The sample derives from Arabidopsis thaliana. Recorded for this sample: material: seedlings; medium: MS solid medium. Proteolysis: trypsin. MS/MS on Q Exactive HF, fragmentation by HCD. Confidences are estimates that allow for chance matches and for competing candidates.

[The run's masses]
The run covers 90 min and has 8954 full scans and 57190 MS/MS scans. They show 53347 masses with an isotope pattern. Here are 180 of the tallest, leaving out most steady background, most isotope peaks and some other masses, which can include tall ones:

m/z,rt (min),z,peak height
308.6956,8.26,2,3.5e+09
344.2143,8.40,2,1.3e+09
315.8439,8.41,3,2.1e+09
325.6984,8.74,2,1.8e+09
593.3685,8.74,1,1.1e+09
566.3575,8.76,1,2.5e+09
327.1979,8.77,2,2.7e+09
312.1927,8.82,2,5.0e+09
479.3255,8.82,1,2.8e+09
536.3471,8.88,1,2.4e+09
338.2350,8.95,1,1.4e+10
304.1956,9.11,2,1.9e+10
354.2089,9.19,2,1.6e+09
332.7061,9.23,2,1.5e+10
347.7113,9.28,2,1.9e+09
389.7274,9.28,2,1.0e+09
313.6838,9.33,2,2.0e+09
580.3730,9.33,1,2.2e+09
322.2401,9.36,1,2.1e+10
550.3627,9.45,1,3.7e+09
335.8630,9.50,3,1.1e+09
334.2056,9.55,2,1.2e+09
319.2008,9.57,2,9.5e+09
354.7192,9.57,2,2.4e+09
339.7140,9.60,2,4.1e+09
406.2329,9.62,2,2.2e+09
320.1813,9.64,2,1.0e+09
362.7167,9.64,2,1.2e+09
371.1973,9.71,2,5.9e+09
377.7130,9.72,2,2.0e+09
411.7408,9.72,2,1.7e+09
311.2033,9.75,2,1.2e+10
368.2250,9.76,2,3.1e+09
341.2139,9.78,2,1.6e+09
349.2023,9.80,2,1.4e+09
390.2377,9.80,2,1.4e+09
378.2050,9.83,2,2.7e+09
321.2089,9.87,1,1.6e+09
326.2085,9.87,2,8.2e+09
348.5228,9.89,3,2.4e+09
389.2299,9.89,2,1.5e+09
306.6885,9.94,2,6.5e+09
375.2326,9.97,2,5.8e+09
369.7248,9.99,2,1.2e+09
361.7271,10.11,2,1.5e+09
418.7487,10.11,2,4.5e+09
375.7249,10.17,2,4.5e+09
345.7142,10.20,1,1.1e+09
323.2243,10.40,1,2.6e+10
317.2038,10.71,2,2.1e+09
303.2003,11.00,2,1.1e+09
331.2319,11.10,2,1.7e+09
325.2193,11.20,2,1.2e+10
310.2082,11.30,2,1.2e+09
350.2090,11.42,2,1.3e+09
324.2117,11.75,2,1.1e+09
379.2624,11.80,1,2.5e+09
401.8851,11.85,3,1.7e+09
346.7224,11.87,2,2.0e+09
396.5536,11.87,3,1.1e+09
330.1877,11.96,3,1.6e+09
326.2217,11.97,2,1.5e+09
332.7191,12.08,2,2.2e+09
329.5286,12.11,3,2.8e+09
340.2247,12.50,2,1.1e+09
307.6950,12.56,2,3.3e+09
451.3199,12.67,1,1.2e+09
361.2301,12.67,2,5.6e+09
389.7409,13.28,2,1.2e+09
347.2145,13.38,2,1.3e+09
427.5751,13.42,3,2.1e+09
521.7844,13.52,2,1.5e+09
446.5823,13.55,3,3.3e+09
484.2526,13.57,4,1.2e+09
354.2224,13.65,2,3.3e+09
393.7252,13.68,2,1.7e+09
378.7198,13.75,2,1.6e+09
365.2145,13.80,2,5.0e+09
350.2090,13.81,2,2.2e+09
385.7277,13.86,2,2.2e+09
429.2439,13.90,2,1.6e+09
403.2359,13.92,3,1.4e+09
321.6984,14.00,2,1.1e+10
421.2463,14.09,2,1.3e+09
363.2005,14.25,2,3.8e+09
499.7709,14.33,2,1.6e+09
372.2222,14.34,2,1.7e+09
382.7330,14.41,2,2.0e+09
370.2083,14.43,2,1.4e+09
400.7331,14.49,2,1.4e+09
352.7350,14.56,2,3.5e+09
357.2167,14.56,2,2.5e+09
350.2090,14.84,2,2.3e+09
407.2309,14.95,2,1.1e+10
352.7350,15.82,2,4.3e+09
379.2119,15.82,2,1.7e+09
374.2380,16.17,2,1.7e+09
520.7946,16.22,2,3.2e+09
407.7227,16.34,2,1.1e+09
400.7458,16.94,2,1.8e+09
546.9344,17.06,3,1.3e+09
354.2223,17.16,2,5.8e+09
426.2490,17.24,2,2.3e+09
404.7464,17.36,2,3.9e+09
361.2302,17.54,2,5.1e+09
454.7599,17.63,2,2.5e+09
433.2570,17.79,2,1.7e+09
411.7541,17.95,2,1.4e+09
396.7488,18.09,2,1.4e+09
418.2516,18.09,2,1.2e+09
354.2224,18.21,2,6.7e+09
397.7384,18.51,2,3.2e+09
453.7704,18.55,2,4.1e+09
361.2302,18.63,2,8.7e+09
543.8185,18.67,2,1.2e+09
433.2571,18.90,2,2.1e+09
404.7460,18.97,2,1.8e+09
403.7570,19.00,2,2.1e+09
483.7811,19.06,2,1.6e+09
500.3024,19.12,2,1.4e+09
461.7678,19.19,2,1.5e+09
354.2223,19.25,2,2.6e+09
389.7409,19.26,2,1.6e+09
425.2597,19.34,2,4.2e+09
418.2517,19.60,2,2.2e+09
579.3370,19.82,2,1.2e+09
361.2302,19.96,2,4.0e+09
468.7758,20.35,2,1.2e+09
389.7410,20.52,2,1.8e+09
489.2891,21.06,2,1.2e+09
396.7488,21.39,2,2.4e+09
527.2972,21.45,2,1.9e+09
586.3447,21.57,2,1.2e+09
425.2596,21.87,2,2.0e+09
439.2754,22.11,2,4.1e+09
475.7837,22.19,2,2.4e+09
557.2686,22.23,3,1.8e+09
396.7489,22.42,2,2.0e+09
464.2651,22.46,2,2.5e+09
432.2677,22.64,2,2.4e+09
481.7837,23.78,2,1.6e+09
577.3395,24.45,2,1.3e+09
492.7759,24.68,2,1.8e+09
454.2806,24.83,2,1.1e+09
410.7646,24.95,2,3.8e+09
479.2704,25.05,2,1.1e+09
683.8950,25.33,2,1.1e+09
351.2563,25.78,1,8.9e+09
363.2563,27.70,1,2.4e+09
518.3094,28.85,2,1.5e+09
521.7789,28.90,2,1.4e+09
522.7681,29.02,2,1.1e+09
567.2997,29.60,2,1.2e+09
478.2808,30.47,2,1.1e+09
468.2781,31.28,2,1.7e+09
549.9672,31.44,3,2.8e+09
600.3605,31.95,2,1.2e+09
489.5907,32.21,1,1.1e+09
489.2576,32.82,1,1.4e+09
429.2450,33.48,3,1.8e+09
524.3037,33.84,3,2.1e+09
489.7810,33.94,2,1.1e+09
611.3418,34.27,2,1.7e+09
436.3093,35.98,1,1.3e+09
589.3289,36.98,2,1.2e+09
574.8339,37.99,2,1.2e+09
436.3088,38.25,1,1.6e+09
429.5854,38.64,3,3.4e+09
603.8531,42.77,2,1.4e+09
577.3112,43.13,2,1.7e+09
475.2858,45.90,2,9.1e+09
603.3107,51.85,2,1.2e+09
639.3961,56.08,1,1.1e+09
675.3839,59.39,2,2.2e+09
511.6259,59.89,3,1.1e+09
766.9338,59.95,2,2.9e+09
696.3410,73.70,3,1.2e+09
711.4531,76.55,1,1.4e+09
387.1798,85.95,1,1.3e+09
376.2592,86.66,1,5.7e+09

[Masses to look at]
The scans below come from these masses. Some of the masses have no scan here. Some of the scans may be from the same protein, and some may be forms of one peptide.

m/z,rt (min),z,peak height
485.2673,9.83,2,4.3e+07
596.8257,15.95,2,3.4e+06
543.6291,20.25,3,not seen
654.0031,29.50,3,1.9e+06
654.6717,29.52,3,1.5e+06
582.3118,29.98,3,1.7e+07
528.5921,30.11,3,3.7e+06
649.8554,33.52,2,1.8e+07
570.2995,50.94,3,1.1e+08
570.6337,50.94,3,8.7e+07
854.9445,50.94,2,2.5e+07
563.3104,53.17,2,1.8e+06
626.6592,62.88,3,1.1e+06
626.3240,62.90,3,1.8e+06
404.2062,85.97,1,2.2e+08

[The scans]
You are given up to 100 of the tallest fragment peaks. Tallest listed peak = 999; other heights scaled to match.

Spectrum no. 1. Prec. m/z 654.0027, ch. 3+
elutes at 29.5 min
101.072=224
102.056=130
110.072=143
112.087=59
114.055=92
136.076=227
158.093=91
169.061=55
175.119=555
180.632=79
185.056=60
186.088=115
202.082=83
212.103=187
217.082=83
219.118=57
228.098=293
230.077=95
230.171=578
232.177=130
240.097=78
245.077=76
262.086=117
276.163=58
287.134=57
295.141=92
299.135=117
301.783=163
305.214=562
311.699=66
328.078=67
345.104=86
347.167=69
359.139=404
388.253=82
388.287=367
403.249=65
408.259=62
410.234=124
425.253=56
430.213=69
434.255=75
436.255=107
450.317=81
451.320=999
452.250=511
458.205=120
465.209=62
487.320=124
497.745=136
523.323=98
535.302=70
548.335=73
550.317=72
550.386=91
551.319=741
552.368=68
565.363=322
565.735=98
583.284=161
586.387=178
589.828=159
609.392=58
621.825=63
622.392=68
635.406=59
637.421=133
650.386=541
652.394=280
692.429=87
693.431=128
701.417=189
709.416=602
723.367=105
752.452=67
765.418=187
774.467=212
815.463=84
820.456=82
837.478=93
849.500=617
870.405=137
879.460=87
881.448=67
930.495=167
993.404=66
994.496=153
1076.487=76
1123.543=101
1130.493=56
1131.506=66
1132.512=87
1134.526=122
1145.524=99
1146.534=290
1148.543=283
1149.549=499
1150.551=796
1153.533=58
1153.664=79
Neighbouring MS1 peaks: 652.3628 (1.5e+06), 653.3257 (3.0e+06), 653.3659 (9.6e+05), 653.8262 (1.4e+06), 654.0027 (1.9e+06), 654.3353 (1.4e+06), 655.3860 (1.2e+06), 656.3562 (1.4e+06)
Peak assignments:
| m/z | ion |
|---|---|
| 101.072 | immonium Q |
| 102.056 | immonium E |
| 305.214 | intact tag |
| 345.104 | internal DND |
| 410.234 | y5-H2O++ |
| 451.320 | y1 |
| 452.250 | b1 |
| 487.320 | b2-CH4SO |
| 523.323 | a2 |
| 548.335 | y2-NH3 |
| 551.319 | b2 |
| 565.363 | y2 |
| 586.387 | b3-CH4SO |
| 622.392 | a3 |
| 650.386 | b3 |
| 652.394 | y3 |
| 701.417 | b4-CH4SO |
| 709.416 | y4 |
| 765.418 | b4 |
| 815.463 | b5-CH4SO |
| 820.456 | y5-NH3 |
| 837.478 | y5 |
| 879.460 | b5 |
| 994.496 | b6 |
Best match: [TMTpro]-M[Oxidation]VVDNDEQGSNK[TMTpro] (99%)
From: Peptidyl-prolyl cis-trans isomerase FKBP53 (FKBP53, Q93ZG9)

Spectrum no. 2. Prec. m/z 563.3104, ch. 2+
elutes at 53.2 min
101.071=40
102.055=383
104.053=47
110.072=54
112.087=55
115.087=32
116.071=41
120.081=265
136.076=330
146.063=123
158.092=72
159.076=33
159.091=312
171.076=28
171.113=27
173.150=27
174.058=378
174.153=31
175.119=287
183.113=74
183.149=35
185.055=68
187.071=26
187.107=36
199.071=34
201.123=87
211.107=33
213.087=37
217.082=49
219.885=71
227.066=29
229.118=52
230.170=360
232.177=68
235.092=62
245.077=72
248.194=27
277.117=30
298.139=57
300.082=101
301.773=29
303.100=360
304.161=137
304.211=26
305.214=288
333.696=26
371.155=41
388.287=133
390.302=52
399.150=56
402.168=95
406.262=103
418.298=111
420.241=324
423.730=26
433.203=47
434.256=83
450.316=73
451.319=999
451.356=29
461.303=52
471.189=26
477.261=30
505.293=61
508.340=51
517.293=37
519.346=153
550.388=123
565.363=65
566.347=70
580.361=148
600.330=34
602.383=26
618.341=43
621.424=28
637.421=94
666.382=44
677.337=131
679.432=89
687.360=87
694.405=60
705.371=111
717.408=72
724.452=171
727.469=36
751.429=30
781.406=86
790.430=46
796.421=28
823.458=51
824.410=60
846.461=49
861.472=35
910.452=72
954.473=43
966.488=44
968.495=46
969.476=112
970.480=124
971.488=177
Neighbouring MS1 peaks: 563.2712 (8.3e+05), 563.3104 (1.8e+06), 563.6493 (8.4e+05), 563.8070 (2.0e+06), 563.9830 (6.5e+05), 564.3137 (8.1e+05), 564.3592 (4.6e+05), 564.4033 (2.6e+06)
Peak assignments:
| m/z | ion |
|---|---|
| 102.055 | immonium E |
| 104.053 | immonium M |
| 146.063 | a1 |
| 174.058 | b1 |
| 303.100 | b2 |
| 305.214 | intact tag |
| 402.168 | b3 |
| 451.319 | y1 |
| 471.189 | b4-H2O |
| 550.388 | y2 |
| 637.421 | y3 |
| 724.452 | y4 |
Best match: [Acetyl]-MEVSSVK[TMTpro] (85%); alternatively anything else (15%)
From: Probable histone-arginine methyltransferase 1.3 (PRMT13, Q84W92)

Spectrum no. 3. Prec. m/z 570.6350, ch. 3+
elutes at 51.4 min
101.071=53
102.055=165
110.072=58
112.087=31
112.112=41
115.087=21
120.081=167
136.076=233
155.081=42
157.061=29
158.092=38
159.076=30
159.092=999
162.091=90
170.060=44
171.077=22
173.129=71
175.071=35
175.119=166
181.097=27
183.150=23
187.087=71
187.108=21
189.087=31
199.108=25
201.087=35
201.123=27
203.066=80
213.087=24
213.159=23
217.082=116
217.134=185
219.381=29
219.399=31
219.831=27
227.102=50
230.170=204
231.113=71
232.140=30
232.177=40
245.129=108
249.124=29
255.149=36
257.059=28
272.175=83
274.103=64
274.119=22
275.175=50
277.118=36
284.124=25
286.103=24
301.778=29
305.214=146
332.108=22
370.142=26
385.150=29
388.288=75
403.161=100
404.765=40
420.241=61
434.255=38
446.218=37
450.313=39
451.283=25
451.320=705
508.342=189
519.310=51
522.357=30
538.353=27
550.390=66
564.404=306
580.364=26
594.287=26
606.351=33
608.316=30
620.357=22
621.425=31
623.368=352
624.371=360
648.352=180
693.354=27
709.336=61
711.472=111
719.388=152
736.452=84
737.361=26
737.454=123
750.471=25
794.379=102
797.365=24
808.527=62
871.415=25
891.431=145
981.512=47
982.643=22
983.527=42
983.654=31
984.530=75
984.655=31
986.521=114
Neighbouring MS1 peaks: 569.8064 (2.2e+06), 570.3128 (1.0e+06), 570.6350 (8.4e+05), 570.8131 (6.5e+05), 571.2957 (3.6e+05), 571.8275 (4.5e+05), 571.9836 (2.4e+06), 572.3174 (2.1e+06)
Peak assignments:
| m/z | ion |
|---|---|
| 101.071 | immonium Q |
| 102.055 | immonium E |
| 112.087 | immonium R-NH3 |
| 120.081 | immonium F |
| 158.092 | y1-NH3 |
| 175.119 | y1 |
| 305.214 | intact tag |
| 420.241 | b1 |
| 446.218 | y8++ |
| 519.310 | b2 |
| 608.316 | y5 |
| 620.357 | a3 |
| 648.352 | b3 |
| 719.388 | b4 |
| 737.361 | y6 |
| 794.379 | y7 |
| 891.431 | y8 |
Best match: [TMTpro]-DVEAVPGEGFQTR isolated at M+1 (90%)
From: Aquaporin PIP2-1 (PIP2-1, P43286)

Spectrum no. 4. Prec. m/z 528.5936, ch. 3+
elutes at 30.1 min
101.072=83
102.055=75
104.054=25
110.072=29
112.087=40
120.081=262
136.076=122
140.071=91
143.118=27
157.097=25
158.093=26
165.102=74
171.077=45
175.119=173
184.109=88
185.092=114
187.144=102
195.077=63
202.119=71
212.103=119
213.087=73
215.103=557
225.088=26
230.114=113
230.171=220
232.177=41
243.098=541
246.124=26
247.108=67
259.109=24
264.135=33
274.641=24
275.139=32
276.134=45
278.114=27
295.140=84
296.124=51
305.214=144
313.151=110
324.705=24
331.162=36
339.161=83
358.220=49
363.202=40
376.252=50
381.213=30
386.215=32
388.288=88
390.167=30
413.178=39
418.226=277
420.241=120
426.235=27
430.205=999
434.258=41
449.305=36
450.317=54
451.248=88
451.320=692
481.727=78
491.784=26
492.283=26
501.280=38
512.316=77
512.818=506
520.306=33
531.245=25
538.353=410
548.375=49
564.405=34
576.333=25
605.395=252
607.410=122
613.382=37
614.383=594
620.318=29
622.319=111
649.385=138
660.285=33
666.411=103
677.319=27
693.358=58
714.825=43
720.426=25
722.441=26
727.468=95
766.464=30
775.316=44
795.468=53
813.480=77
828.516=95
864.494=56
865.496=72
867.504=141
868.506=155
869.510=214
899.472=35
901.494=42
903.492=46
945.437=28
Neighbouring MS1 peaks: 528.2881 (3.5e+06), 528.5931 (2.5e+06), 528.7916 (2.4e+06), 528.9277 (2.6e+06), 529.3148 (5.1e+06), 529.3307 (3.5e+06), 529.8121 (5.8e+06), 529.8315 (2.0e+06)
Peak assignments:
| m/z | ion |
|---|---|
| 102.055 | immonium E |
| 104.054 | immonium M |
| 112.087 | immonium R-NH3 |
| 158.093 | y1-NH3 |
| 175.119 | y1 |
| 274.641 | y4++ |
| 305.214 | intact tag |
| 339.161 | y5++ |
| 376.252 | b1 |
| 481.727 | y8++ |
| 531.245 | y4-NH3 |
| 622.319 | b3 |
| 660.285 | y5-NH3 |
| 677.319 | y5 |
| 693.358 | b4 |
| 775.316 | y6-NH3 |
Best match: [TMTpro]-AMDAVDEC[Carbamidomethyl]GRR (70%); alternatively anything else (30%)
From: Uncharacterized protein At5g03900, chloroplastic (At5g03900, Q8GW20), if the peptide is right

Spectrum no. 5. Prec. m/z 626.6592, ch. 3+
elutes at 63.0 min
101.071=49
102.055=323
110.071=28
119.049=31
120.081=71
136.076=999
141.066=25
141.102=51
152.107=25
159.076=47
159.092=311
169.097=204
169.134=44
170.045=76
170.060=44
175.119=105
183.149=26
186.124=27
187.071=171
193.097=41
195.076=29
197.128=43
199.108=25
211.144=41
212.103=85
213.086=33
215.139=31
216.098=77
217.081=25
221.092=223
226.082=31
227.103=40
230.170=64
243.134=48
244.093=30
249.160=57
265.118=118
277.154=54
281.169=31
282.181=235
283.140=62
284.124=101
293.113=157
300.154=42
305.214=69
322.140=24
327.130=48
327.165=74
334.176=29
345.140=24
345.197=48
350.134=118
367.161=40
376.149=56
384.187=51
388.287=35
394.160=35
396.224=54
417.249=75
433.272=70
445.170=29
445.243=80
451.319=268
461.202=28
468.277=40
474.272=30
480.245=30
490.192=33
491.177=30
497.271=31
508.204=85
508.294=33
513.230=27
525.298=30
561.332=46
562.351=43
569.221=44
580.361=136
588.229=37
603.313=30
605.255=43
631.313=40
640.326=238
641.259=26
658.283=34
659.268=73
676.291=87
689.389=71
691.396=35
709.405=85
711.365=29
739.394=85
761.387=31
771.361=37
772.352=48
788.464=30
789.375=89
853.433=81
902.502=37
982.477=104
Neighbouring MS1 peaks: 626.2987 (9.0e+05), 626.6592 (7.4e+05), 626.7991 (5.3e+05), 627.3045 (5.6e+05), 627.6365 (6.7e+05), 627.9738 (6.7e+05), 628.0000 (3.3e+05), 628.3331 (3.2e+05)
Peak assignments:
| m/z | ion |
|---|---|
| 102.055 | immonium E |
| 136.076 | immonium Y |
| 159.092 | immonium W |
| 305.214 | intact tag |
| 445.170 | internal EWE |
| 451.319 | y1 |
| 468.277 | b1 |
| 525.298 | b2 |
| 562.351 | y2-H2O |
| 580.361 | y2 |
| 640.326 | b3 |
| 691.396 | y3-H2O |
| 709.405 | y3 |
| 739.394 | b4 |
| 853.433 | b5 |
| 982.477 | b6 |
Best match: [TMTpro]-YGDVNEWEEK[TMTpro] isolated at M+1 (99%)
From: Extradiol ring-cleavage dioxygenase (LIGB, Q949R4)

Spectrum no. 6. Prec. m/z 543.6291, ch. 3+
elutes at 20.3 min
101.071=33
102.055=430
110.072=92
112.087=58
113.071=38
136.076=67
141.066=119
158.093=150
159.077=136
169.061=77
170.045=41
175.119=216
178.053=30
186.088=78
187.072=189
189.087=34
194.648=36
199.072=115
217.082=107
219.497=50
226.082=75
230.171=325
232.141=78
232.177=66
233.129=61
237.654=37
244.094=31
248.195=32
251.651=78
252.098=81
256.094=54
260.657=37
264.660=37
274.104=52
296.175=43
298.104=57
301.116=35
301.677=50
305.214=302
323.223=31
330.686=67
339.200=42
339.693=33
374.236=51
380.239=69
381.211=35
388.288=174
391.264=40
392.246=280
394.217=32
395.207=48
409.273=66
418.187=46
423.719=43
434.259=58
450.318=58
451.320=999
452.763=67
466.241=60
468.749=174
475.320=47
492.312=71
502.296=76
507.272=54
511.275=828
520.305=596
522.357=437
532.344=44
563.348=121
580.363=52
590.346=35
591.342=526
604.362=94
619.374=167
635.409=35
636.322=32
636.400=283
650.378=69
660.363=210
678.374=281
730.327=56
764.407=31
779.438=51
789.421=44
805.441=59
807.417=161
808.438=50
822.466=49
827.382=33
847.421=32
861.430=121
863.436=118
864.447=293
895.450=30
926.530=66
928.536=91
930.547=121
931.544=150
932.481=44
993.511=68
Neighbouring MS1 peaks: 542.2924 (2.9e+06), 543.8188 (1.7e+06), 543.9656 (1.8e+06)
Peak assignments:
| m/z | ion |
|---|---|
| 101.071 | immonium Q |
| 102.055 | immonium E |
| 256.094 | internal SEG-H2O |
| 274.104 | internal SEG |
| 301.116 | internal GEN |
| 305.214 | intact tag |
| 392.246 | b1 |
| 451.320 | y1 |
| 492.312 | a2 |
| 502.296 | b2-H2O |
| 520.305 | b2 |
| 522.357 | y2 |
| 563.348 | a3 |
| 591.342 | b3 |
| 619.374 | y3-NH3 |
| 636.400 | y3 |
| 650.378 | a4 |
| 660.363 | b4-H2O |
| 678.374 | b4 |
| 805.441 | y5-NH3 |
| 807.417 | b5 |
| 822.466 | y5 |
| 864.447 | b6 |
Best match: [TMTpro]-SQASEGENAK[TMTpro] (99%)
From: Peptidyl-prolyl cis-trans isomerase FKBP53 (FKBP53, Q93ZG9)

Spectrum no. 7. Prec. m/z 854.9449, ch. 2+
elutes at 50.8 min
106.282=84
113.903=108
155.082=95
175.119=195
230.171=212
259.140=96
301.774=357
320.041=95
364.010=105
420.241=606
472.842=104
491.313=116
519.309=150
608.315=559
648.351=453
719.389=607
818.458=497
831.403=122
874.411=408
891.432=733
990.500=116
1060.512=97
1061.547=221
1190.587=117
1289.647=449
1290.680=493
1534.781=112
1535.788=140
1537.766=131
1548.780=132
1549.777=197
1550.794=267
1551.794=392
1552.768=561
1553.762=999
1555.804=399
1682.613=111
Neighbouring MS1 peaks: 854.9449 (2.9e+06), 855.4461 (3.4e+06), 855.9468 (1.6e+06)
Peak assignments:
| m/z | ion |
|---|---|
| 155.082 | internal PG |
| 175.119 | y1 |
| 259.140 | y2-NH3 |
| 420.241 | b1 |
| 491.313 | a2 |
| 519.309 | b2 |
| 608.315 | y5 |
| 648.351 | b3 |
| 719.389 | b4 |
| 818.458 | b5 |
| 874.411 | y8-NH3 |
| 891.432 | y8 |
| 990.500 | y9 |
| 1061.547 | y10 |
| 1190.587 | y11 |
| 1289.647 | y12 |
| 1534.781 | b12 |
| 1535.788 | b12 13C |
Best match: [TMTpro]-DVEAVPGEGFQTR (99%)
From: Aquaporin PIP2-1 (PIP2-1, P43286)

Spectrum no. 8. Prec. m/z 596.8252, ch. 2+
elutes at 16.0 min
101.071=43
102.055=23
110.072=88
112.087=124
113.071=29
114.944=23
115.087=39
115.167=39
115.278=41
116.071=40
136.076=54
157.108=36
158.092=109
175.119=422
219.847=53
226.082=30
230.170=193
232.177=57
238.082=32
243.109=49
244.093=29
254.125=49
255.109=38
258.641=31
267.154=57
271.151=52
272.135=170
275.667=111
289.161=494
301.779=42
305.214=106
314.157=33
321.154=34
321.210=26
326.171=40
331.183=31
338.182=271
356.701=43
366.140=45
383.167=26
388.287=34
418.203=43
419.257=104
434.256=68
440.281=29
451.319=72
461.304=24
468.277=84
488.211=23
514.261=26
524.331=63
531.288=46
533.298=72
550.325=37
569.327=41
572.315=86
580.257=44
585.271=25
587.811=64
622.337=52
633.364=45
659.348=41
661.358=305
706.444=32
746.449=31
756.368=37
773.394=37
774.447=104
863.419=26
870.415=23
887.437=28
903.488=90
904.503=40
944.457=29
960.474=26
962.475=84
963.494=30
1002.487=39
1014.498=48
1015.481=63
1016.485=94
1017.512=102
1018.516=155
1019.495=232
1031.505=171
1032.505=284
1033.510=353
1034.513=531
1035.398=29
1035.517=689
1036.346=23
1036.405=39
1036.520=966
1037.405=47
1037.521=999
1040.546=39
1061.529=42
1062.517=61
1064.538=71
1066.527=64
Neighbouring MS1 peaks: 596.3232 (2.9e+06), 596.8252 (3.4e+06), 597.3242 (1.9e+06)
Peak assignments:
| m/z | ion |
|---|---|
| 101.071 | immonium Q |
| 102.055 | immonium E |
| 112.087 | immonium R-NH3 |
| 157.108 | y1-H2O |
| 158.092 | y1-NH3 |
| 175.119 | y1 |
| 271.151 | y2-H2O |
| 272.135 | y2-NH3 |
| 289.161 | y2 |
| 305.214 | intact tag |
| 418.203 | y3 |
| 419.257 | b1 |
| 514.261 | y4-NH3 |
| 531.288 | y4 |
| 533.298 | b2 |
| 587.811 | p-NH3++ |
| 633.364 | a3 |
| 659.348 | y5 |
| 661.358 | b3 |
| 746.449 | a4 |
| 756.368 | y6-NH3 |
| 773.394 | y6 |
| 774.447 | b4 |
| 903.488 | b5 |
Best match: [TMTpro]-NNQIENR isolated at M+1 (99%)
From: Uncharacterized protein At5g03900, chloroplastic (At5g03900, Q8GW20)

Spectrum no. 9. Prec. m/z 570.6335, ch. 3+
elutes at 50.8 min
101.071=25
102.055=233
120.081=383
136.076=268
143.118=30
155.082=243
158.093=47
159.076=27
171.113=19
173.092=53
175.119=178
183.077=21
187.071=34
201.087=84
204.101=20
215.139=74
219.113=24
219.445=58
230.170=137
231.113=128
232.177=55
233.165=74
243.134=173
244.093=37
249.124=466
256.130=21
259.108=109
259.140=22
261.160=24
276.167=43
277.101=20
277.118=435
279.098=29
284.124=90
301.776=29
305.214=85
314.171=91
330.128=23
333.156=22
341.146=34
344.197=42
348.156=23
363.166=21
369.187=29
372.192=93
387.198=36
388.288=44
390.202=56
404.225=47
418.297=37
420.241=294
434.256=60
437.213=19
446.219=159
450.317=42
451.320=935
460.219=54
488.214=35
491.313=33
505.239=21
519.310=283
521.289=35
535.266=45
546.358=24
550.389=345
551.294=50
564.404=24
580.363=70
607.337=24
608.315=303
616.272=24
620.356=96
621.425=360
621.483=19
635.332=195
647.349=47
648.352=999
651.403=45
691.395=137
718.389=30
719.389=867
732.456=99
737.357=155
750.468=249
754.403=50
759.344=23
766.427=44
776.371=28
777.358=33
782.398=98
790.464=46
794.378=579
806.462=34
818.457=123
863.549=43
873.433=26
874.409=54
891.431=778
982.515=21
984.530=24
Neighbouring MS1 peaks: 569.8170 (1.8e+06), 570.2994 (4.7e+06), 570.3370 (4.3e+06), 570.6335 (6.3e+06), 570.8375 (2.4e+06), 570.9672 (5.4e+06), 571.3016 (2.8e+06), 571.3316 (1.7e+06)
Peak assignments:
| m/z | ion |
|---|---|
| 101.071 | immonium Q |
| 102.055 | immonium E |
| 120.081 | immonium F |
| 143.118 | internal AV-CO |
| 155.082 | internal PG |
| 158.093 | y1-NH3 |
| 159.076 | internal GE-CO |
| 171.113 | internal AV |
| 173.092 | internal EA-CO |
| 175.119 | y1 |
| 183.077 | internal EA-H2O |
| 187.071 | internal GE |
| 201.087 | internal EA |
| 244.093 | internal GEG |
| 259.140 | y2-NH3 |
| 276.167 | y2 |
| 284.124 | internal PGE |
| 305.214 | intact tag |
| 333.156 | internal GFQ |
| 341.146 | internal PGEG |
| 387.198 | y3-NH3 |
| 404.225 | y3 |
| 420.241 | b1 |
| 437.213 | y8-H2O++ |
| 446.219 | y8++ |
| 488.214 | internal PGEGF |
| 491.313 | a2 |
| 519.310 | b2 |
| 551.294 | y4 |
| 608.315 | y5 |
| 616.272 | internal PGEGFQ |
| 620.356 | a3 |
| 648.352 | b3 |
| 691.395 | a4 |
| 719.389 | b4 |
| 737.357 | y6 |
| 776.371 | y7-H2O |
| 777.358 | y7-NH3 |
| 790.464 | a5 |
| 794.378 | y7 |
| 818.457 | b5 |
| 874.409 | y8-NH3 |
| 891.431 | y8 |
Best match: [TMTpro]-DVEAVPGEGFQTR isolated at M+1 (99%)
From: Aquaporin PIP2-1 (PIP2-1, P43286)

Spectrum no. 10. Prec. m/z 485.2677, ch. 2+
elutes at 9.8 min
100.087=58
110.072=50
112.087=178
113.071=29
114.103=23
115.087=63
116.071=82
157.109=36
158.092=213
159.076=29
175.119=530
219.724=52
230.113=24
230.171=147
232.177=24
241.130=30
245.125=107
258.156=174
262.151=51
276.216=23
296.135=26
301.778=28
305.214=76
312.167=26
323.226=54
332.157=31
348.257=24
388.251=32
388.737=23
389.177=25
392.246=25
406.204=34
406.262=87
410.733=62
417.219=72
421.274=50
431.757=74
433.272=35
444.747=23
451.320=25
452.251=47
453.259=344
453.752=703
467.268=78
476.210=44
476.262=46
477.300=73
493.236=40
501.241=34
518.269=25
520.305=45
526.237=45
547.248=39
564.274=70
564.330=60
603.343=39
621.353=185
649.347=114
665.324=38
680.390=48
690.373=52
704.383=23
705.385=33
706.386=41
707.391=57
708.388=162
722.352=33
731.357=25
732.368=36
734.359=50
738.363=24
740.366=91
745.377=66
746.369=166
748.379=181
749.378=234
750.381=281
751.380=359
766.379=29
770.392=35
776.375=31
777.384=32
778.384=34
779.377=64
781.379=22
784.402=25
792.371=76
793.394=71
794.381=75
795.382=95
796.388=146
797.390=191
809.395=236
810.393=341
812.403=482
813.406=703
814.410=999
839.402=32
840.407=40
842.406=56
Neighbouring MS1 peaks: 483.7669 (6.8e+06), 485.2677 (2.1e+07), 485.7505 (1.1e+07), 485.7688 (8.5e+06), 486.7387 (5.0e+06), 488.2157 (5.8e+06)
Peak assignments:
| m/z | ion |
|---|---|
| 112.087 | immonium R-NH3 |
| 157.109 | y1-H2O |
| 158.092 | y1-NH3 |
| 175.119 | y1 |
| 245.125 | y2-NH3 |
| 262.151 | y2 |
| 305.214 | intact tag |
| 332.157 | y3-NH3 |
| 389.177 | y4-NH3 |
| 406.204 | y4 |
| 406.262 | b1 |
| 476.210 | y5-NH3 |
| 476.262 | p-H2O++ |
| 477.300 | b2 |
| 493.236 | y5 |
| 547.248 | y6-NH3 |
| 564.274 | y6 |
| 564.330 | b3 |
| 603.343 | b4-H2O |
| 621.353 | b4 |
| 680.390 | a5 |
| 690.373 | b5-H2O |
| 708.388 | b5 |
Best match: [TMTpro]-TASGSSR (85%); alternatively anything else (15%)
From: Uncharacterized protein At5g03900, chloroplastic (At5g03900, Q8GW20)

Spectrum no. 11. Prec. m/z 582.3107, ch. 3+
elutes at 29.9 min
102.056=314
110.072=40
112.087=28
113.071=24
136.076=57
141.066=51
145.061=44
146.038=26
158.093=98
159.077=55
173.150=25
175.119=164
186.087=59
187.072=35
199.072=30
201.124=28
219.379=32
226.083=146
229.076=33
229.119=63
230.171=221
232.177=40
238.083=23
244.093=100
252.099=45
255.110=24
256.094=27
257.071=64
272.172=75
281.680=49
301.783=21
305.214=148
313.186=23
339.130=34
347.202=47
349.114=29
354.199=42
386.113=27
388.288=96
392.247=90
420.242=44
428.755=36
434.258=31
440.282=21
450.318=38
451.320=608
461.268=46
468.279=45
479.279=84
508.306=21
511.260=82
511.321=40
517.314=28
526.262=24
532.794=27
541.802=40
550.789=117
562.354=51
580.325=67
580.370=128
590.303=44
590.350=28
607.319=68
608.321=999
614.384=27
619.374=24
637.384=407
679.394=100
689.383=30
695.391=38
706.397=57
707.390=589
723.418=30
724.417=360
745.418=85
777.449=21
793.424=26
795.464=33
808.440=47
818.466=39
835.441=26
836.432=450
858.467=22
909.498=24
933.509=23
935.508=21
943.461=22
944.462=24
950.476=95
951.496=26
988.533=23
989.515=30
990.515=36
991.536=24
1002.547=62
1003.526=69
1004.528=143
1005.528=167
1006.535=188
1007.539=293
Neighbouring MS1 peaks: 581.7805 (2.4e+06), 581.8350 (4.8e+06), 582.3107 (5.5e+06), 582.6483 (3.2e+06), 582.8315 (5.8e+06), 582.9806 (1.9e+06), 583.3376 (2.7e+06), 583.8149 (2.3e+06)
Peak assignments:
| m/z | ion |
|---|---|
| 102.056 | immonium E |
| 141.066 | internal AS-H2O |
| 145.061 | internal SG |
| 158.093 | internal NA-CO |
| 159.077 | internal AS |
| 186.087 | internal NA |
| 187.072 | internal GE |
| 201.124 | internal EV-CO |
| 226.083 | internal EN-H2O |
| 229.119 | internal EV |
| 244.093 | internal EN |
| 281.680 | y2-H2O++ |
| 305.214 | intact tag |
| 354.199 | y4-NH3++ |
| 392.247 | b1 |
| 451.320 | y1 |
| 461.268 | b2-H2O |
| 479.279 | b2 |
| 511.260 | y7-NH3++ |
| 562.354 | y2-H2O |
| 580.325 | a3 |
| 608.321 | b3 |
| 619.374 | y3-H2O |
| 637.384 | y3 |
| 679.394 | a4 |
| 689.383 | b4-H2O |
| 707.390 | b4 |
| 724.417 | y4 |
| 777.449 | y5-H2O |
| 808.440 | a5 |
| 836.432 | b5 |
| 909.498 | y6 |
| 950.476 | b6 |
Best match: [TMTpro]-SSEVENASGEK[TMTpro] (99%)
From: Peptidyl-prolyl cis-trans isomerase FKBP53 (FKBP53, Q93ZG9)

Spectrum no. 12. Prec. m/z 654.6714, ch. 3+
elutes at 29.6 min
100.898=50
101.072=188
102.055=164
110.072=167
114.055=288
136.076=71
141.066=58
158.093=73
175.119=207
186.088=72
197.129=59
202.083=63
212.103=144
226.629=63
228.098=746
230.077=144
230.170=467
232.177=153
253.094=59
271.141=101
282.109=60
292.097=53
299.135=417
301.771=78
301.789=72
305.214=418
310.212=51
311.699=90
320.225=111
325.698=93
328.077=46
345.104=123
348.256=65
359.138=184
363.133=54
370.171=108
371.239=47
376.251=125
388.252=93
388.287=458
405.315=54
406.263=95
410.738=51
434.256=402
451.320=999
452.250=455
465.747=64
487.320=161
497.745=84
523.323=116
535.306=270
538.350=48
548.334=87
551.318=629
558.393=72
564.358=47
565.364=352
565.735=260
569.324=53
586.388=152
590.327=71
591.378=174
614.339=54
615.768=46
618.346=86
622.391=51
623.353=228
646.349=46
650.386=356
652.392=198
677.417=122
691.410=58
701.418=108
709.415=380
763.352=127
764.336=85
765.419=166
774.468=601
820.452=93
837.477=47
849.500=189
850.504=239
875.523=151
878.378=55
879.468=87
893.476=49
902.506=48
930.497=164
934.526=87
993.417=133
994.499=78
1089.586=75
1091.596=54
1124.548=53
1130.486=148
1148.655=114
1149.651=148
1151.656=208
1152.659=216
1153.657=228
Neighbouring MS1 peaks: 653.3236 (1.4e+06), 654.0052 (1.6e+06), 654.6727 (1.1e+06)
Peak assignments:
| m/z | ion |
|---|---|
| 101.072 | immonium Q |
| 102.055 | immonium E |
| 305.214 | intact tag |
| 345.104 | internal DND |
| 451.320 | y1 |
| 452.250 | b1 |
| 487.320 | b2-CH4SO |
| 523.323 | a2 |
| 548.334 | y2-NH3 |
| 551.318 | b2 |
| 565.364 | y2 |
| 586.388 | b3-CH4SO |
| 622.391 | a3 |
| 650.386 | b3 |
| 652.392 | y3 |
| 691.410 | y4-H2O |
| 701.418 | b4-CH4SO |
| 709.415 | y4 |
| 765.419 | b4 |
| 820.452 | y5-NH3 |
| 837.477 | y5 |
| 879.468 | b5 |
Best match: [TMTpro]-M[Oxidation]VVDNDEQGSNK[TMTpro] isolated at M+2 (99%)
From: Peptidyl-prolyl cis-trans isomerase FKBP53 (FKBP53, Q93ZG9)

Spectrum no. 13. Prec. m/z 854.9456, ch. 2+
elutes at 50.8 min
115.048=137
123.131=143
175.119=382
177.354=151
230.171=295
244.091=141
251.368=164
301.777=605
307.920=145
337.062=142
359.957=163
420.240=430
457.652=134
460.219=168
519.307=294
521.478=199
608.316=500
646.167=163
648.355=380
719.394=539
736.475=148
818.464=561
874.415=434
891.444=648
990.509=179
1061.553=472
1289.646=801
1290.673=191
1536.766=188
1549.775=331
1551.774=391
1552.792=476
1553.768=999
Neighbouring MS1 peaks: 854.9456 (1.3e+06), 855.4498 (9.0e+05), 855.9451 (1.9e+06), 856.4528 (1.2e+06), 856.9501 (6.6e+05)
Same precursor as scan 7 and at about the same time. The peaks in common include scan 7's b4, b5, y1, y5, y8, y9, y10 and y12.
Peak assignments:
| m/z | ion |
|---|---|
| 175.119 | y1 |
| 420.240 | b1 |
| 519.307 | b2 |
| 608.316 | y5 |
| 648.355 | b3 |
| 719.394 | b4 |
| 818.464 | b5 |
| 874.415 | y8-NH3 |
| 891.444 | y8 |
| 990.509 | y9 |
| 1061.553 | y10 |
| 1289.646 | y12 |
Best match: [TMTpro]-DVEAVPGEGFQTR (99%)
From: Aquaporin PIP2-1 (PIP2-1, P43286)

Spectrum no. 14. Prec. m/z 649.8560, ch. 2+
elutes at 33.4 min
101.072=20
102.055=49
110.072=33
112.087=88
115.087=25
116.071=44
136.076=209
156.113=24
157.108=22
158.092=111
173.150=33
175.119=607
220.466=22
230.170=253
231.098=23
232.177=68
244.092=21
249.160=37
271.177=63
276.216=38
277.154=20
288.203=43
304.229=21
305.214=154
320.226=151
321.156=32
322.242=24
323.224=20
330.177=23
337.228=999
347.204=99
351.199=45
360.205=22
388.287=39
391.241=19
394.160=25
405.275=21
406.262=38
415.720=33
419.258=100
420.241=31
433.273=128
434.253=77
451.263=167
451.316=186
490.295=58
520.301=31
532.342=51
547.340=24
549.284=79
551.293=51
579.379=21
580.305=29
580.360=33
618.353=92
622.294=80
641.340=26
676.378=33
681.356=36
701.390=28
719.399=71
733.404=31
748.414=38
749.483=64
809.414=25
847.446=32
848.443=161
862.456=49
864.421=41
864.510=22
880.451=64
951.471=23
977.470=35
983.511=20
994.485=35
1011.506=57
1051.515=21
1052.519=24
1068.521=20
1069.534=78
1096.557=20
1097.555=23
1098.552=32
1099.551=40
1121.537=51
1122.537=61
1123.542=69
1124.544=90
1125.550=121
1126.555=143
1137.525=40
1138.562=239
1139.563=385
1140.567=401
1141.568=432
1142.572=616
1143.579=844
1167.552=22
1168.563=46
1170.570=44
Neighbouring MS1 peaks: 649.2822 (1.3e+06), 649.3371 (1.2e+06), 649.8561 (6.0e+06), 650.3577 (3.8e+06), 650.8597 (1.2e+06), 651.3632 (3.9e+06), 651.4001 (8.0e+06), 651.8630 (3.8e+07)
Peak assignments:
| m/z | ion |
|---|---|
| 101.072 | immonium Q |
| 102.055 | immonium E |
| 112.087 | immonium R-NH3 |
| 136.076 | immonium Y |
| 157.108 | y1-H2O |
| 158.092 | y1-NH3 |
| 175.119 | y1 |
| 271.177 | y2-NH3 |
| 288.203 | y2 |
| 305.214 | intact tag |
| 394.160 | internal TEY |
| 419.258 | b1 |
| 451.263 | y3 |
| 490.295 | b2 |
| 580.305 | y4 |
| 618.353 | b3 |
| 641.340 | p-NH3++ |
| 681.356 | y5 |
| 701.390 | b4-H2O |
| 719.399 | b4 |
| 809.414 | y6 |
| 848.443 | b5 |
| 880.451 | y7 |
| 983.511 | a6 |
| 994.485 | b6-NH3 |
| 1011.506 | b6 |
Best match: [TMTpro]-NAQTEYLR (99%)
From: Indole-3-acetic acid-amido synthetase GH3.15 (GH3.15, Q8GZ29)

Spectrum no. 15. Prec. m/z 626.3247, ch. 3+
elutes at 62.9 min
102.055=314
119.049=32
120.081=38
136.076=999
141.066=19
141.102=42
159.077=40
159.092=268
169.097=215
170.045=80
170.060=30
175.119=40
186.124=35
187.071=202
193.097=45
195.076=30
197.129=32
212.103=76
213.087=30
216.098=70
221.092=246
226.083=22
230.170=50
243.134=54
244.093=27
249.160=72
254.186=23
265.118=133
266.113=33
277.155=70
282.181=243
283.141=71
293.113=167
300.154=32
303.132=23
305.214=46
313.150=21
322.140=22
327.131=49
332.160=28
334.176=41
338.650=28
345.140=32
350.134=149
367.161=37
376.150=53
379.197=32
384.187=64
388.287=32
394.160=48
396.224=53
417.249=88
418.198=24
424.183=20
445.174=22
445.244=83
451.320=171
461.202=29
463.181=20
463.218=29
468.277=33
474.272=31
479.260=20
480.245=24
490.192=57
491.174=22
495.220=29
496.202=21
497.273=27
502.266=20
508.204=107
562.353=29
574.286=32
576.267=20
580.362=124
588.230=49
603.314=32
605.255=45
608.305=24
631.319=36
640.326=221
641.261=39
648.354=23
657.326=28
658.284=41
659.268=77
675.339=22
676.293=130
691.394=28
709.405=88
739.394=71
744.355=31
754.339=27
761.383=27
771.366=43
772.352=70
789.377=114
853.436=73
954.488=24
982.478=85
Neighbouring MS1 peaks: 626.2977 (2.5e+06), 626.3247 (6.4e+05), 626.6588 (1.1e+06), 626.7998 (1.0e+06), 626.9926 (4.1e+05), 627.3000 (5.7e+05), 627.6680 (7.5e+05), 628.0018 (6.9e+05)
Peak assignments:
| m/z | ion |
|---|---|
| 102.055 | immonium E |
| 136.076 | immonium Y |
| 159.092 | immonium W |
| 305.214 | intact tag |
| 445.174 | internal EWE |
| 451.320 | y1 |
| 468.277 | b1 |
| 562.353 | y2-H2O |
| 580.362 | y2 |
| 640.326 | b3 |
| 691.394 | y3-H2O |
| 709.405 | y3 |
| 739.394 | b4 |
| 853.436 | b5 |
| 954.488 | a6 |
| 982.478 | b6 |
Best match: [TMTpro]-YGDVNEWEEK[TMTpro] (99%)
From: Extradiol ring-cleavage dioxygenase (LIGB, Q949R4)

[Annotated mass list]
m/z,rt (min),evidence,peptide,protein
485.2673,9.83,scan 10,[TMTpro]-TASGSSR,At5g03900
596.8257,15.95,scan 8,[TMTpro]-NNQIENR isolated at M+1,At5g03900
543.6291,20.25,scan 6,[TMTpro]-SQASEGENAK[TMTpro],FKBP53
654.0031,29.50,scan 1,[TMTpro]-M[Oxidation]VVDNDEQGSNK[TMTpro],FKBP53
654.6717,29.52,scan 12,[TMTpro]-M[Oxidation]VVDNDEQGSNK[TMTpro] isolated at M+2,FKBP53
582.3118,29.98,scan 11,[TMTpro]-SSEVENASGEK[TMTpro],FKBP53
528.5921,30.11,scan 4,[TMTpro]-AMDAVDEC[Carbamidomethyl]GRR (uncertain),"At5g03900, if the peptide is right"
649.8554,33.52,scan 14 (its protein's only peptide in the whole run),[TMTpro]-NAQTEYLR,GH3.15 (rests on one peptide)
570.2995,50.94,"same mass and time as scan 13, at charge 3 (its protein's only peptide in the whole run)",[TMTpro]-DVEAVPGEGFQTR,PIP2-1 (rests on one peptide)
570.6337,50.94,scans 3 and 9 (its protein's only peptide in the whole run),[TMTpro]-DVEAVPGEGFQTR isolated at M+1,PIP2-1 (rests on one peptide)
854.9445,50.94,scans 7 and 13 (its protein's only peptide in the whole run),[TMTpro]-DVEAVPGEGFQTR,PIP2-1 (rests on one peptide)
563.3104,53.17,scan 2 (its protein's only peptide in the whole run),[Acetyl]-MEVSSVK[TMTpro],PRMT13 (rests on one peptide)
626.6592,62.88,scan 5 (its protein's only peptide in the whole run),[TMTpro]-YGDVNEWEEK[TMTpro] isolated at M+1,LIGB (rests on one peptide)
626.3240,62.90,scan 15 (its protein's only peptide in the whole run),[TMTpro]-YGDVNEWEEK[TMTpro],LIGB (rests on one peptide)
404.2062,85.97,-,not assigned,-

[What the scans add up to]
- Scans 1, 6, 11 and 12: 3 peptides of Peptidyl-prolyl cis-trans isomerase FKBP53 (FKBP53, Q93ZG9). These scans cover residues 184-193 and 224-246 of its 477 residues.
- Scans 8 and 10: 2 peptides of Uncharacterized protein At5g03900, chloroplastic (At5g03900, Q8GW20). These scans cover residues 345-351 and 449-455 of its 523 residues. Scan 4 may belong here too.